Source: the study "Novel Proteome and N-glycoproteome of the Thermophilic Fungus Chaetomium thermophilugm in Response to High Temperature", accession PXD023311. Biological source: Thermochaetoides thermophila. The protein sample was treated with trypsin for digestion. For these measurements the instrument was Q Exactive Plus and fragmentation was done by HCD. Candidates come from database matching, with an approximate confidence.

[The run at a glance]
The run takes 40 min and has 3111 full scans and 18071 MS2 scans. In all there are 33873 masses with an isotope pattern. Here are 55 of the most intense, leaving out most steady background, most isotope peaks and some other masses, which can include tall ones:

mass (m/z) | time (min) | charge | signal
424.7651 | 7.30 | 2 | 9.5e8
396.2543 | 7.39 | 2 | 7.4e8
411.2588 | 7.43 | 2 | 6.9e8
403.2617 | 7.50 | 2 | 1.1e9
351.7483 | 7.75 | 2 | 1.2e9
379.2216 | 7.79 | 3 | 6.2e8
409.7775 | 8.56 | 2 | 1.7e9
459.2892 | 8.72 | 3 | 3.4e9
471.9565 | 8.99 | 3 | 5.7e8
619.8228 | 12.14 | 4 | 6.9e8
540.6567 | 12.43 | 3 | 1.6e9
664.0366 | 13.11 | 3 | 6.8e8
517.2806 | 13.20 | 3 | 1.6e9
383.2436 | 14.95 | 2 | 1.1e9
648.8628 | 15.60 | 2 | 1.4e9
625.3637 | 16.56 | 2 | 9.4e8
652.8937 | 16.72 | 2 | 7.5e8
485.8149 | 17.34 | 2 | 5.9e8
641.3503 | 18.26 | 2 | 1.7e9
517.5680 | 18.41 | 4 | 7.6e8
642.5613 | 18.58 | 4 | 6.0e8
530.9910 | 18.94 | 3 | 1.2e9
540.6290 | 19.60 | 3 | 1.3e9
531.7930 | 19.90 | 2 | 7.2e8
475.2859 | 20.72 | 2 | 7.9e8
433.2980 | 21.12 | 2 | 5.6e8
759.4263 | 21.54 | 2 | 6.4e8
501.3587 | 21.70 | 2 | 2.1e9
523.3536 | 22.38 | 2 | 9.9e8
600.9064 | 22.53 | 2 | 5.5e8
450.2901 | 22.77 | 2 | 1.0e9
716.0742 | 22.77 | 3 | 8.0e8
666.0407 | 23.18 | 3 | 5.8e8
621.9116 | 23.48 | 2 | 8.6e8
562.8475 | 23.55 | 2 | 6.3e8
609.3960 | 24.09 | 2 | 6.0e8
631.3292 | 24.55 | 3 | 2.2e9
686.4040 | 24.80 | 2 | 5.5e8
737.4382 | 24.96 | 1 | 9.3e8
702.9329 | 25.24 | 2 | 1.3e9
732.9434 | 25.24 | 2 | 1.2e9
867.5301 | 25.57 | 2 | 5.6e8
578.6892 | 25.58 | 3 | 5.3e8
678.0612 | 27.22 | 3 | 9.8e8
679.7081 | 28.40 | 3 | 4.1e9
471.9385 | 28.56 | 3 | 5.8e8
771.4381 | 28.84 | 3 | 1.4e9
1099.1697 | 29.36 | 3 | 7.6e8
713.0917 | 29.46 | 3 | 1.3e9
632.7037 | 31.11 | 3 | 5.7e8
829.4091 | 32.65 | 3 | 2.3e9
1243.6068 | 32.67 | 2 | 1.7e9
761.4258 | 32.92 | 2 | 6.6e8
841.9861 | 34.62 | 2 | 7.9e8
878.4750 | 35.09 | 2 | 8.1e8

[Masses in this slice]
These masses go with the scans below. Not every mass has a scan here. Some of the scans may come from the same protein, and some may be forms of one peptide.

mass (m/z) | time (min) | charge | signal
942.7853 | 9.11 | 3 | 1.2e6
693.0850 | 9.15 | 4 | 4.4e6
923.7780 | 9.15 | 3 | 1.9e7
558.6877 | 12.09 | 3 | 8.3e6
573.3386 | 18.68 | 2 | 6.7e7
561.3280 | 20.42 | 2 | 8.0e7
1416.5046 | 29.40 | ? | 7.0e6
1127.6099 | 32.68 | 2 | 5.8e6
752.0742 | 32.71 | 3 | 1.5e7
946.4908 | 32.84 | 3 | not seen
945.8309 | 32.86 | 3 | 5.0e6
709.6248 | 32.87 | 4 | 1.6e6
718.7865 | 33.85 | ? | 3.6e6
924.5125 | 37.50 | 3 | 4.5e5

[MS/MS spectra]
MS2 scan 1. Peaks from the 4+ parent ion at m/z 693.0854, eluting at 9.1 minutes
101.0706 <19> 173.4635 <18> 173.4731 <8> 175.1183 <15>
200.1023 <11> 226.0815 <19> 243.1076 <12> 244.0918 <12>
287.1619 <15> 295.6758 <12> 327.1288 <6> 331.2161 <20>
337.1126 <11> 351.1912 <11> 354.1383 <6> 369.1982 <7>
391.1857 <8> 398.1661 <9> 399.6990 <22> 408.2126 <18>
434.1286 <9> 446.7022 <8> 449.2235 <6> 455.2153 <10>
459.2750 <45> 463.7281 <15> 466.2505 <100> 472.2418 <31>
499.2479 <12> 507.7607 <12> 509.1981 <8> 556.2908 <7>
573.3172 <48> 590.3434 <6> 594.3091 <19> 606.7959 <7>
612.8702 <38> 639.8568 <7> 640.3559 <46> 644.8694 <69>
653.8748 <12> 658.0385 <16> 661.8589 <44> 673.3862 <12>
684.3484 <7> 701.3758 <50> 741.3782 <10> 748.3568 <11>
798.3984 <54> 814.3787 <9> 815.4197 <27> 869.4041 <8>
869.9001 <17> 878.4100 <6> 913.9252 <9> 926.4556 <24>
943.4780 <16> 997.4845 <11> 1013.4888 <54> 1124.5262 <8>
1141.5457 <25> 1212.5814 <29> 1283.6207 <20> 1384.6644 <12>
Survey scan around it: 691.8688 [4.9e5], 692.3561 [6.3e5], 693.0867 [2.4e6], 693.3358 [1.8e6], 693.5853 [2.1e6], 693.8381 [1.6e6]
Peaks accounted for:
175.1183 → y1+
369.1982 → y3+
466.2505 → y4+
594.3091 → y5+
741.3782 → y6+
798.3984 → y7+
399.6990 → y7++
926.4556 → y8+
463.7281 → y8++
1013.4888 → y9+
1141.5457 → y10+
1212.5814 → y11+
606.7959 → y11++
1283.6207 → y12+
1384.6644 → y13+
814.3787 → y15++
878.4100 → y16++
913.9252 → y17++
331.2161 → b1+
459.2750 → b2+
573.3172 → b3+
701.3758 → b4+
815.4197 → b5+
943.4780 → b6+
449.2235 → y4-NH3+
391.1857 → y7-NH3++
455.2153 → y8-NH3++
1124.5262 → y10-NH3+
748.3568 → y14-NH3++
869.4041 → y16-H2O++
869.9001 → y16-NH3++
556.2908 → b3-NH3+
684.3484 → b4-NH3+
997.4845 → b7-NH3+
200.1023 → internal-QA
243.1076 → internal-QN
244.0918 → internal-QD
101.0706 → imm. Q
Sequence: [+229.1629]-TQNQNQAQDQTAAQSQGFQPGHR
Certainty: very high, 99%
Protein: RNB domain-containing protein (CTHT_0027950, G0S7F4, Chaetomium thermophilum)

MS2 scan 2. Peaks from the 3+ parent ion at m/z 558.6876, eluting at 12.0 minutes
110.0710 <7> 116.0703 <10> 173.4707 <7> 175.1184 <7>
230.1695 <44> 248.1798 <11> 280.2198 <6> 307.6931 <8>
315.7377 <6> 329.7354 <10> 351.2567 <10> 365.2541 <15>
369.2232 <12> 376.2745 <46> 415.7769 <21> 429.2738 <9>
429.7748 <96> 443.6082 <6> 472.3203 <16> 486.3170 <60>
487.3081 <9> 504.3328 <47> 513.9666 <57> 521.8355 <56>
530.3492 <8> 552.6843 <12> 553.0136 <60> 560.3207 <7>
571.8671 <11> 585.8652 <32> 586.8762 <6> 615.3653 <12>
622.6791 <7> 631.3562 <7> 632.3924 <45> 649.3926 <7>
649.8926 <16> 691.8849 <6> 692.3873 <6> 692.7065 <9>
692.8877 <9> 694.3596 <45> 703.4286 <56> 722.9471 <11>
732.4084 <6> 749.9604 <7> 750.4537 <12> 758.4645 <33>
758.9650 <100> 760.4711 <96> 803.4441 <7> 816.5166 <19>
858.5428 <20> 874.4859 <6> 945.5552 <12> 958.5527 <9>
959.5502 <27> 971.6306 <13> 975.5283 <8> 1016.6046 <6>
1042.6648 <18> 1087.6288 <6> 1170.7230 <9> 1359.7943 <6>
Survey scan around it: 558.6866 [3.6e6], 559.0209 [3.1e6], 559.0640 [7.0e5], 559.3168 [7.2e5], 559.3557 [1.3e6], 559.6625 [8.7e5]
Peaks accounted for:
376.2745 → y1+
504.3328 → y2+
632.3924 → y3+
703.4286 → y4+
816.5166 → y5+
945.5552 → y6+
1087.6288 → y8+
329.7354 → b2++
365.2541 → b3++
858.5428 → b4+
429.7748 → b4++
971.6306 → b5+
486.3170 → b5++
1042.6648 → b6+
521.8355 → b6++
1170.7230 → b7+
585.8652 → b7++
649.8926 → b8++
487.3081 → y2-NH3+
615.3653 → y3-NH3+
552.6843 → p-H2O+++
553.0136 → p-NH3+++
230.1695 → tag ion
Sequence: [+229.1629]-K[+229.1629]AAEIAQQK[+229.1629]
Certainty: very high, 99%
Protein: RNB domain-containing protein (CTHT_0027950, G0S7F4, Chaetomium thermophilum)

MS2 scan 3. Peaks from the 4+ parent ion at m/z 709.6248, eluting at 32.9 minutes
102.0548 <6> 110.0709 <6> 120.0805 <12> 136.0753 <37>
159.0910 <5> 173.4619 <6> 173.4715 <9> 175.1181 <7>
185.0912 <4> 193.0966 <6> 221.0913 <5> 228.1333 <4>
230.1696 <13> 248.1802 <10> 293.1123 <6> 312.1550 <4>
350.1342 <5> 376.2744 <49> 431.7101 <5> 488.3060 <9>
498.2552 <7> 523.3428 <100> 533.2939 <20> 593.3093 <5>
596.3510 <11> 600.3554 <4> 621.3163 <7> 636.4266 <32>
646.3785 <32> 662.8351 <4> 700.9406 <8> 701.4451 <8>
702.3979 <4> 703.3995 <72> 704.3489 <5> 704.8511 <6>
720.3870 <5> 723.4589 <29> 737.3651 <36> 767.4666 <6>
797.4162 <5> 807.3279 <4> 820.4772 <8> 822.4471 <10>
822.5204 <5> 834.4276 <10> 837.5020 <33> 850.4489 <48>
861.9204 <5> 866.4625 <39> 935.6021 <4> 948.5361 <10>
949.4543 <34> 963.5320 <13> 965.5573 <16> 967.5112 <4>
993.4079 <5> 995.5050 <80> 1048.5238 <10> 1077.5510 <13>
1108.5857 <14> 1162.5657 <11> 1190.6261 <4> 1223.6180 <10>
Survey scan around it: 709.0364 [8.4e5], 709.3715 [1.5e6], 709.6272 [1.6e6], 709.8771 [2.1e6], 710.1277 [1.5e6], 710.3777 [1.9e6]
Peaks accounted for:
376.2744 → y1+
523.3428 → y2+
636.4266 → y3+
723.4589 → y4+
837.5020 → y5+
965.5573 → y6+
533.2939 → b3+
646.3785 → b4+
703.3995 → b5+
866.4625 → b6+
995.5050 → b7+
1108.5857 → b8+
1223.6180 → b9+
820.4772 → y5-NH3+
948.5361 → y6-NH3+
967.5112 → a7+
193.0966 → internal-GY-CO
221.0913 → internal-GY
293.1123 → internal-YE
350.1342 → internal-GYE
102.0548 → imm. E
120.0805 → imm. F
136.0753 → imm. Y
230.1696 → tag ion
Sequence: [+229.1629]-MTALGYEIDTTSSGTLQNSLFK[+229.1629]
Certainty: very high, 99%
Protein: RNB domain-containing protein (CTHT_0027950, G0S7F4, Chaetomium thermophilum)

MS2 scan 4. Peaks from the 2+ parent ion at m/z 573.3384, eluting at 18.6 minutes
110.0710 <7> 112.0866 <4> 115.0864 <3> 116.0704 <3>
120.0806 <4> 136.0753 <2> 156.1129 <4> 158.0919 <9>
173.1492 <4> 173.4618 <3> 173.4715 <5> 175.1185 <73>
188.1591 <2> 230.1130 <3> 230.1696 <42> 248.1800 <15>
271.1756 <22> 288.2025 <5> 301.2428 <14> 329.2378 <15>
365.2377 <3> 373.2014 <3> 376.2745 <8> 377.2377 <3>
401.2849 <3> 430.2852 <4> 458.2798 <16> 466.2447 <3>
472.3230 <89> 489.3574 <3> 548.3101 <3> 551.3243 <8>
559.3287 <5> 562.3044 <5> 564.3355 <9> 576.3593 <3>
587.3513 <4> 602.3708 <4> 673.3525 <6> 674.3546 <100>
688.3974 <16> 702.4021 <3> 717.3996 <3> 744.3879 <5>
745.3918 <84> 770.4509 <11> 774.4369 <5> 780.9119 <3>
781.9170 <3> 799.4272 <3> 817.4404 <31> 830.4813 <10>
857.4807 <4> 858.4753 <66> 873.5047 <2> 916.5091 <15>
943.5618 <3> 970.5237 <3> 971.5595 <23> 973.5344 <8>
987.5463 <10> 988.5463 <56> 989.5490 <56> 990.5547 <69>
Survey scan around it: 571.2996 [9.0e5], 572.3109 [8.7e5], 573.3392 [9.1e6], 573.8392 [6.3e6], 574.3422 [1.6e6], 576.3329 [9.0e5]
Peaks accounted for:
175.1185 → y1+
288.2025 → y2+
401.2849 → y3+
472.3230 → y4+
587.3513 → y5+
688.3974 → y6+
817.4404 → y7+
329.2378 → b1+
458.2798 → b2+
559.3287 → b3+
674.3546 → b4+
745.3918 → b5+
858.4753 → b6+
971.5595 → b7+
158.0919 → y1-NH3+
271.1756 → y2-NH3+
799.4272 → y7-H2O+
301.2428 → a1+
430.2852 → a2+
717.3996 → a5+
830.4813 → a6+
943.5618 → a7+
564.3355 → p-H2O++
112.0866 → imm. R-NH3
230.1696 → tag ion
Sequence: [+229.1629]-VETDAILR
Certainty: very high, 99%
Protein: RNB domain-containing protein (CTHT_0027950, G0S7F4, Chaetomium thermophilum)

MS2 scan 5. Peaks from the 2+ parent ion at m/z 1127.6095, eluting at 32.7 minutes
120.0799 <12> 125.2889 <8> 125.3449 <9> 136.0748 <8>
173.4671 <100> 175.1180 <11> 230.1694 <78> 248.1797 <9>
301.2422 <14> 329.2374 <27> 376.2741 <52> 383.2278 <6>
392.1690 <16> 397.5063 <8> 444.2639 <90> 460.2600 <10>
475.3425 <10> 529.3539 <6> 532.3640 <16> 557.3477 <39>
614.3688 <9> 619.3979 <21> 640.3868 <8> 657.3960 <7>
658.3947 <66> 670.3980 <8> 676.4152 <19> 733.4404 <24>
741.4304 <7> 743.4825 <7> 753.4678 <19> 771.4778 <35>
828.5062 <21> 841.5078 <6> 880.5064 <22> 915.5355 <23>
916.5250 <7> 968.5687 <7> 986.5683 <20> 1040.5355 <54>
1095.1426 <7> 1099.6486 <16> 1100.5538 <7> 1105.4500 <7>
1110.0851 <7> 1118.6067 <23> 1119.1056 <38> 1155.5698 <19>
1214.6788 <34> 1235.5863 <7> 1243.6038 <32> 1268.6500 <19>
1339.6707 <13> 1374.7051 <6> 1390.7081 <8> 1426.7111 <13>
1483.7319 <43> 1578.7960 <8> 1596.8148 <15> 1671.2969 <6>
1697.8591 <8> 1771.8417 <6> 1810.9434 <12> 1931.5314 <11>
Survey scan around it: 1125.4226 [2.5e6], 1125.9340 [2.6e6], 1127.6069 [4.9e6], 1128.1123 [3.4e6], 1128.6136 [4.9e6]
Peaks accounted for:
376.2741 → y1+
475.3425 → y2+
532.3640 → y3+
619.3979 → y4+
676.4152 → y5+
733.4404 → y6+
880.5064 → y7+
1040.5355 → y8+
1155.5698 → y9+
1268.6500 → y10+
1339.6707 → y11+
1426.7111 → y12+
1483.7319 → y13+
1596.8148 → y14+
1697.8591 → y15+
1810.9434 → y16+
329.2374 → b1+
444.2639 → b2+
557.3477 → b3+
658.3947 → b4+
771.4778 → b5+
828.5062 → b6+
915.5355 → b7+
986.5683 → b8+
1099.6486 → b9+
1214.6788 → b10+
1374.7051 → b11+
1578.7960 → b13+
640.3868 → b4-H2O+
753.4678 → b5-H2O+
968.5687 → b8-H2O+
301.2422 → a1+
529.3539 → a3+
743.4825 → a5+
1118.6067 → p-H2O++
1119.1056 → p-NH3++
120.0799 → imm. F
230.1694 → tag ion
Sequence: [+229.1629]-VDLTIGSALDC[+57.0215]FGGSGVK[+229.1629]
Certainty: very high, 99%
Protein: 1-(5-phosphoribosyl)-5-[(5-phosphoribosylamino)methylideneamino] imidazole-4-carboxamide isomerase (CTHT_0024590, G0S5F2, Chaetomium thermophilum)

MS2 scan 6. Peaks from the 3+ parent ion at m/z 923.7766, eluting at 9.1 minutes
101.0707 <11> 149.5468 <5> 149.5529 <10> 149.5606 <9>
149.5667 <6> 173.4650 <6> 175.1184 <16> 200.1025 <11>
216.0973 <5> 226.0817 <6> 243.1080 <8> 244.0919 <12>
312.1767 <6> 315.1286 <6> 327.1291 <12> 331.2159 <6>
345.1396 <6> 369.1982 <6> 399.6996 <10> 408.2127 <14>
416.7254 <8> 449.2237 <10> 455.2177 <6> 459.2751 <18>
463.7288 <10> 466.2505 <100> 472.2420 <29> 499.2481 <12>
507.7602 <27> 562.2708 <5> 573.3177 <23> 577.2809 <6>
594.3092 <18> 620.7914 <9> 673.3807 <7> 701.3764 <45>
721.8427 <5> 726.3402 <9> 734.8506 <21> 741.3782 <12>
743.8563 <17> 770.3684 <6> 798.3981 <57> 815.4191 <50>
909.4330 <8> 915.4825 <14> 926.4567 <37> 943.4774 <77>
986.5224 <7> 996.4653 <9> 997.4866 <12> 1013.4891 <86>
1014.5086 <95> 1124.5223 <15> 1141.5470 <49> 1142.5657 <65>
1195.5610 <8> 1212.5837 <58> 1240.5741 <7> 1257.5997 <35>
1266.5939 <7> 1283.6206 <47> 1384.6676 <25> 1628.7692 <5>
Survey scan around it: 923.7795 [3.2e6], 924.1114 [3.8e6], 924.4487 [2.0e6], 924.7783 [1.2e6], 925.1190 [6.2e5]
The same neutral mass as scan 1, at another charge and at about the same time. Recurring here: scan 1's y7++, y8+, y8++, y9+, y10+, y11+, y12+ and y13+.
Peaks accounted for:
175.1184 → y1+
312.1767 → y2+
369.1982 → y3+
466.2505 → y4+
594.3092 → y5+
741.3782 → y6+
798.3981 → y7+
399.6996 → y7++
926.4567 → y8+
463.7288 → y8++
1013.4891 → y9+
1141.5470 → y10+
1212.5837 → y11+
1283.6206 → y12+
1384.6676 → y13+
331.2159 → b1+
459.2751 → b2+
573.3177 → b3+
701.3764 → b4+
815.4191 → b5+
943.4774 → b6+
1014.5086 → b7+
1142.5657 → b8+
1257.5997 → b9+
1628.7692 → b13+
449.2237 → y4-NH3+
577.2809 → y5-NH3+
909.4330 → y8-NH3+
455.2177 → y8-NH3++
996.4653 → y9-NH3+
1124.5223 → y10-NH3+
562.2708 → y10-H2O++
1195.5610 → y11-NH3+
1266.5939 → y12-NH3+
997.4866 → b7-NH3+
1240.5741 → b9-NH3+
673.3807 → a4+
915.4825 → a6+
986.5224 → a7+
200.1025 → internal-QA
216.0973 → internal-QS
243.1080 → internal-QN
244.0919 → internal-QD
315.1286 → internal-AQD
327.1291 → internal-DQT-H2O
345.1396 → internal-DQT
101.0707 → imm. Q
Sequence: [+229.1629]-TQNQNQAQDQTAAQSQGFQPGHR
Certainty: very high, 99%
Protein: RNB domain-containing protein (CTHT_0027950, G0S7F4, Chaetomium thermophilum)

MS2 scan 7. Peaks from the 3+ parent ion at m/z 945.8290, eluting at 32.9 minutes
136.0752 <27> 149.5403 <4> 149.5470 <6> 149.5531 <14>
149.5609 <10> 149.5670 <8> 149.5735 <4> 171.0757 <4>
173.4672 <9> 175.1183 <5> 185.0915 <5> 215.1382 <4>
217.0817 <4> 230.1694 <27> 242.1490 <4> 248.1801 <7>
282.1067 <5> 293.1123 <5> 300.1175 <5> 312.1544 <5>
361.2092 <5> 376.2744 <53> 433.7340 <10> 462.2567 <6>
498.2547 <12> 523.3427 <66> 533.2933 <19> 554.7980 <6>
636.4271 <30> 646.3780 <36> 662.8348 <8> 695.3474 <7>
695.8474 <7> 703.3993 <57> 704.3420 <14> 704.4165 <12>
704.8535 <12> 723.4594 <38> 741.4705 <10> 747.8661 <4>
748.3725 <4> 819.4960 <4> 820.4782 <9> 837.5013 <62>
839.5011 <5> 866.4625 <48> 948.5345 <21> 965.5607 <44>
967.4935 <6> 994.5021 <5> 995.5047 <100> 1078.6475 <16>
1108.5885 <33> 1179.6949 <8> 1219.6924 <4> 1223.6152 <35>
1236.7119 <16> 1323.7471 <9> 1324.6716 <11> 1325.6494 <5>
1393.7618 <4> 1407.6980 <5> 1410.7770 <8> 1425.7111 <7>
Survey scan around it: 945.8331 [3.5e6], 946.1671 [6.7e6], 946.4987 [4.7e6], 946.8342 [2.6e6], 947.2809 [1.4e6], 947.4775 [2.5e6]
Same neutral mass as scan 3, in a different charge state and at about the same time. The peaks in common include scan 3's b8+, b9+, y1+, y2+, y3+, y4+, y5+ and y6+.
Peaks accounted for:
376.2744 → y1+
523.3427 → y2+
636.4271 → y3+
723.4594 → y4+
837.5013 → y5+
965.5607 → y6+
1078.6475 → y7+
1179.6949 → y8+
1236.7119 → y9+
1323.7471 → y10+
1410.7770 → y11+
361.2092 → b1+
462.2567 → b2+
533.2933 → b3+
646.3780 → b4+
703.3993 → b5+
866.4625 → b6+
995.5047 → b7+
1108.5885 → b8+
1223.6152 → b9+
1324.6716 → b10+
1425.7111 → b11+
819.4960 → y5-H2O+
820.4782 → y5-NH3+
948.5345 → y6-NH3+
1219.6924 → y9-NH3+
1393.7618 → y11-NH3+
1407.6980 → b11-H2O+
215.1382 → internal-TL
217.0817 → internal-DT
242.1490 → internal-LQ
293.1123 → internal-YE
136.0752 → imm. Y
230.1694 → tag ion
Sequence: [+229.1629]-MTALGYEIDTTSSGTLQNSLFK[+229.1629]
Certainty: very high, 99%
Protein: RNB domain-containing protein (CTHT_0027950, G0S7F4, Chaetomium thermophilum)

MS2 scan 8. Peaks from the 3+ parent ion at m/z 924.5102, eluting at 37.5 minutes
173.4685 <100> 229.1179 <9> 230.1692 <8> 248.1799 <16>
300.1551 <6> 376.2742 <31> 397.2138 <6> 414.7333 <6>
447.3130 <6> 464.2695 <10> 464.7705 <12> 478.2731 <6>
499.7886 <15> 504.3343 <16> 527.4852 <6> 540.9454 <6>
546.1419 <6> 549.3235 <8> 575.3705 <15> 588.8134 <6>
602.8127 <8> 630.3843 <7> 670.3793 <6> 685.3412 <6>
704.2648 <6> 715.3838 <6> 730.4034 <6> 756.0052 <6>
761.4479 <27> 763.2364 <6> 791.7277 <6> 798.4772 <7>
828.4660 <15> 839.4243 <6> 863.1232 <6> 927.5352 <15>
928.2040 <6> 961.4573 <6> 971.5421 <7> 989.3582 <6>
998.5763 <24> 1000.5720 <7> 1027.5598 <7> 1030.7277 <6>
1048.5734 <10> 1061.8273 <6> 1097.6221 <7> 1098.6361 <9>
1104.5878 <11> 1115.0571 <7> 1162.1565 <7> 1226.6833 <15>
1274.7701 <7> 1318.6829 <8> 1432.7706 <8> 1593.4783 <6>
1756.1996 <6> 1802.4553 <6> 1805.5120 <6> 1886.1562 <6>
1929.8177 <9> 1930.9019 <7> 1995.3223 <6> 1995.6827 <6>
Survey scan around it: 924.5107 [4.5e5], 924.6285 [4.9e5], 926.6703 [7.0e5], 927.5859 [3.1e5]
Peaks accounted for:
376.2742 → y1+
504.3343 → y2+
575.3705 → y3+
761.4479 → y4+
1104.5878 → y7+
1318.6829 → y9+
715.3838 → b5+
828.4660 → b6+
927.5352 → b7+
998.5763 → b8+
1226.6833 → b10+
971.5421 → y6-H2O+
300.1551 → internal-LEG
230.1692 → tag ion
Sequence: [+229.1629]-ALEGDLVAVELLDVDEVWAQK[+229.1629] picked at isotope +1
Certainty: very high, 99%
Protein: RNB domain-containing protein (CTHT_0027950, G0S7F4, Chaetomium thermophilum)

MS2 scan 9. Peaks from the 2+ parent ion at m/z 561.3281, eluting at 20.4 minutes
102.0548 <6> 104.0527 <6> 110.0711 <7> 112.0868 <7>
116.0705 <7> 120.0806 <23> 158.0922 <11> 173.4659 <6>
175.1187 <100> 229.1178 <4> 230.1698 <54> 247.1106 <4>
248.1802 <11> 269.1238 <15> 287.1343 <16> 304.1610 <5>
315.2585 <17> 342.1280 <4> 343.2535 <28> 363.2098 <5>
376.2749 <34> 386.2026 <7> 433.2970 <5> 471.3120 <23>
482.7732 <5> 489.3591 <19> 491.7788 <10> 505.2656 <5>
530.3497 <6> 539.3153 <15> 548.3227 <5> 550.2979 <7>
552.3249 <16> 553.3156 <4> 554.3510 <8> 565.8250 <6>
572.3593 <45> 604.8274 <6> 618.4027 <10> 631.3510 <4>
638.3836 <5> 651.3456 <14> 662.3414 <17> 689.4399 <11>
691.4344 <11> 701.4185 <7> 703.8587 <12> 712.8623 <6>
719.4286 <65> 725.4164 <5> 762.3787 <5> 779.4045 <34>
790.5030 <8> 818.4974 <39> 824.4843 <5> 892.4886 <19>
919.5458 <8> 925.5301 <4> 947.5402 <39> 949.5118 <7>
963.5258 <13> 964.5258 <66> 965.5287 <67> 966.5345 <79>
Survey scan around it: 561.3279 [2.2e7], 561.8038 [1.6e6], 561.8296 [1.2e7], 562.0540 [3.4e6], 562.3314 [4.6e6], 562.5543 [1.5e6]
Peaks accounted for:
175.1187 → y1+
304.1610 → y2+
550.2979 → y4+
651.3456 → y5+
779.4045 → y6+
343.2535 → b1+
471.3120 → b2+
572.3593 → b3+
719.4286 → b4+
818.4974 → b5+
947.5402 → b6+
158.0922 → y1-NH3+
287.1343 → y2-NH3+
386.2026 → y3-NH3+
762.3787 → y6-NH3+
554.3510 → b3-H2O+
701.4185 → b4-H2O+
315.2585 → a1+
691.4344 → a4+
790.5030 → a5+
919.5458 → a6+
552.3249 → p-H2O++
229.1178 → internal-VE
102.0548 → imm. E
112.0868 → imm. R-NH3
120.0806 → imm. F
230.1698 → tag ion
Sequence: [+229.1629]-LQTFVER
Certainty: very high, 99%
Protein: RNB domain-containing protein (CTHT_0027950, G0S7F4, Chaetomium thermophilum)

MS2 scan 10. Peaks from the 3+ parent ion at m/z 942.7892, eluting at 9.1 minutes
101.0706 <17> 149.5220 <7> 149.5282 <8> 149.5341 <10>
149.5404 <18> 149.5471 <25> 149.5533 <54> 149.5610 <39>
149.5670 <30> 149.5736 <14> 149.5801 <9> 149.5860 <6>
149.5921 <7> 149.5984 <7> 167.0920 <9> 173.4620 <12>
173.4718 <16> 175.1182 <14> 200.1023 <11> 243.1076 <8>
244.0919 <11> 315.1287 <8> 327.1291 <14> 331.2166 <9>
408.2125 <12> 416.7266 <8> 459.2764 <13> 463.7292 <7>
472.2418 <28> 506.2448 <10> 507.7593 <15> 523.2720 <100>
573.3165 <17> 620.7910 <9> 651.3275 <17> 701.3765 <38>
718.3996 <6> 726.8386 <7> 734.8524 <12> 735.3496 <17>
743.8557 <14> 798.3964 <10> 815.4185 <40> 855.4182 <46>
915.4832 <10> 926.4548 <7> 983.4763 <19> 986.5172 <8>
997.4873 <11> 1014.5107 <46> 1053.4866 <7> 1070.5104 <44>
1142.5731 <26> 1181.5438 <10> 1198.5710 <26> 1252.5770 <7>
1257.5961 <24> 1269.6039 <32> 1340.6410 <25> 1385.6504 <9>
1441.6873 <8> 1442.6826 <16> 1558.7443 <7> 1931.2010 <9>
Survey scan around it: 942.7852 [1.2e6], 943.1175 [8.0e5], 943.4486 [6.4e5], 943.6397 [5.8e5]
Relative to scan 1, the neutral mass is about 57.03 Da heavier. The peaks in common include scan 1's b1+, b2+, b3+, b4+, b5+ and y1+. Shifted by that mass: that scan's y4+ to 523.2720, y5+ to 651.3275, y6+ to 798.3964, y7+ to 855.4182, y8+ to 983.4763.
Peaks accounted for:
175.1182 → y1+
523.2720 → y4+
651.3275 → y5+
798.3964 → y6+
855.4182 → y7+
983.4763 → y8+
1070.5104 → y9+
1198.5710 → y10+
1269.6039 → y11+
1340.6410 → y12+
1441.6873 → y13+
331.2166 → b1+
459.2764 → b2+
573.3165 → b3+
701.3765 → b4+
815.4185 → b5+
1014.5107 → b7+
1142.5731 → b8+
1257.5961 → b9+
1385.6504 → b10+
506.2448 → y4-NH3+
1053.4866 → y9-NH3+
1181.5438 → y10-NH3+
1252.5770 → y11-NH3+
926.4548 → b6-NH3+
997.4873 → b7-NH3+
986.5172 → a7+
200.1023 → internal-QA
243.1076 → internal-QN
244.0919 → internal-QD
315.1287 → internal-AQD
101.0706 → imm. Q
Sequence: [+229.1629]-TQNQNQAQDQTAAQSQGFQPGH[+57.0215]R
Certainty: moderate, 70%
Protein: RNB domain-containing protein (CTHT_0027950, G0S7F4, Chaetomium thermophilum), if the peptide is right

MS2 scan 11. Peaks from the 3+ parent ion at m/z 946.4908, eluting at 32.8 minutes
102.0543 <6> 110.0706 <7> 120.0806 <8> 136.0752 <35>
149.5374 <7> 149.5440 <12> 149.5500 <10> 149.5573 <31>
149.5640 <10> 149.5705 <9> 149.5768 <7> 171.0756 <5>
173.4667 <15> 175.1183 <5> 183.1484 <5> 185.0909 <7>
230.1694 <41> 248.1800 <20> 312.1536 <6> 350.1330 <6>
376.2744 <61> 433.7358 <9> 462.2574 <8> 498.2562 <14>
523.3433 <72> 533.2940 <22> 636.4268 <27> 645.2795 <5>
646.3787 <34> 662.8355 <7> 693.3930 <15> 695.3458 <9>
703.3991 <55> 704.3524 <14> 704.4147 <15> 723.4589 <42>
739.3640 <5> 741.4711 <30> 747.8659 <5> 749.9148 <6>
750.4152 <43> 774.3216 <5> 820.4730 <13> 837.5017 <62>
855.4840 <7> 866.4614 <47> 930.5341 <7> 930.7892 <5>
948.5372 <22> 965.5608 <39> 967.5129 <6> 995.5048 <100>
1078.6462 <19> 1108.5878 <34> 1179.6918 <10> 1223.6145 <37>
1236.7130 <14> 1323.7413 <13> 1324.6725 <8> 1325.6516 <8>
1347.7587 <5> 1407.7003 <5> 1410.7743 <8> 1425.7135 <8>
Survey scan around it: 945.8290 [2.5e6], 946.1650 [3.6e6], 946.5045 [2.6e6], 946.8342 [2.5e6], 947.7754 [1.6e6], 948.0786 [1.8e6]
Peaks accounted for:
376.2744 → y1+
523.3433 → y2+
636.4268 → y3+
723.4589 → y4+
837.5017 → y5+
965.5608 → y6+
1078.6462 → y7+
1179.6918 → y8+
1236.7130 → y9+
1323.7413 → y10+
1410.7743 → y11+
462.2574 → b2+
533.2940 → b3+
646.3787 → b4+
703.3991 → b5+
866.4614 → b6+
995.5048 → b7+
1108.5878 → b8+
1223.6145 → b9+
1324.6725 → b10+
1425.7135 → b11+
820.4730 → y5-NH3+
948.5372 → y6-NH3+
1407.7003 → b11-H2O+
967.5129 → a7+
350.1330 → internal-GYE
102.0543 → imm. E
120.0806 → imm. F
136.0752 → imm. Y
230.1694 → tag ion
Sequence: [+229.1629]-MTALGYEIDTTSSGTLQNSLFK[+229.1629] picked at isotope +2
Certainty: high, 90%
Protein: RNB domain-containing protein (CTHT_0027950, G0S7F4, Chaetomium thermophilum)

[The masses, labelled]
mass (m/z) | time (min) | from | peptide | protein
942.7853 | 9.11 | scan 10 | [+229.1629]-TQNQNQAQDQTAAQSQGFQPGH[+57.0215]R (uncertain) | RNB domain-containing protein (G0S7F4), if the peptide is right
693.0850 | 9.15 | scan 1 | [+229.1629]-TQNQNQAQDQTAAQSQGFQPGHR | RNB domain-containing protein (G0S7F4)
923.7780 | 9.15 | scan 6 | [+229.1629]-TQNQNQAQDQTAAQSQGFQPGHR | RNB domain-containing protein (G0S7F4)
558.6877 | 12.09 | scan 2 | [+229.1629]-K[+229.1629]AAEIAQQK[+229.1629] | RNB domain-containing protein (G0S7F4)
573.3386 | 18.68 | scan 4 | [+229.1629]-VETDAILR | RNB domain-containing protein (G0S7F4)
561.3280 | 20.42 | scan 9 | [+229.1629]-LQTFVER | RNB domain-containing protein (G0S7F4)
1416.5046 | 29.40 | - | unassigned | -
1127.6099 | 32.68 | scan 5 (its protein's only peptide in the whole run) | [+229.1629]-VDLTIGSALDC[+57.0215]FGGSGVK[+229.1629] | 1-(5-phosphoribosyl)-5-[(5-phosphoribosylamino)methylideneamino] imidazole-4-carboxamide isomerase (G0S5F2) (rests on one peptide)
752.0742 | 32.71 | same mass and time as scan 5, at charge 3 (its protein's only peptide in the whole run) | [+229.1629]-VDLTIGSALDC[+57.0215]FGGSGVK[+229.1629] | 1-(5-phosphoribosyl)-5-[(5-phosphoribosylamino)methylideneamino] imidazole-4-carboxamide isomerase (G0S5F2) (rests on one peptide)
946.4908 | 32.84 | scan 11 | [+229.1629]-MTALGYEIDTTSSGTLQNSLFK[+229.1629] picked at isotope +2 | RNB domain-containing protein (G0S7F4)
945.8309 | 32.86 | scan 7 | [+229.1629]-MTALGYEIDTTSSGTLQNSLFK[+229.1629] | RNB domain-containing protein (G0S7F4)
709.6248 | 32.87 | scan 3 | [+229.1629]-MTALGYEIDTTSSGTLQNSLFK[+229.1629] | RNB domain-containing protein (G0S7F4)
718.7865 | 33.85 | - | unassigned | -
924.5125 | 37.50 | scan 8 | [+229.1629]-ALEGDLVAVELLDVDEVWAQK[+229.1629] picked at isotope +1 | RNB domain-containing protein (G0S7F4)

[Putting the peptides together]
- Scans 1, 2, 3, 4, 6, 7, 8, 9 and 11: 6 peptides of RNB domain-containing protein (CTHT_0027950, G0S7F4, Chaetomium thermophilum). These scans cover residues 185-193, 293-315, 468-488, 687-694 and 966-994 of its 1348 residues. Scan 10 may belong here too.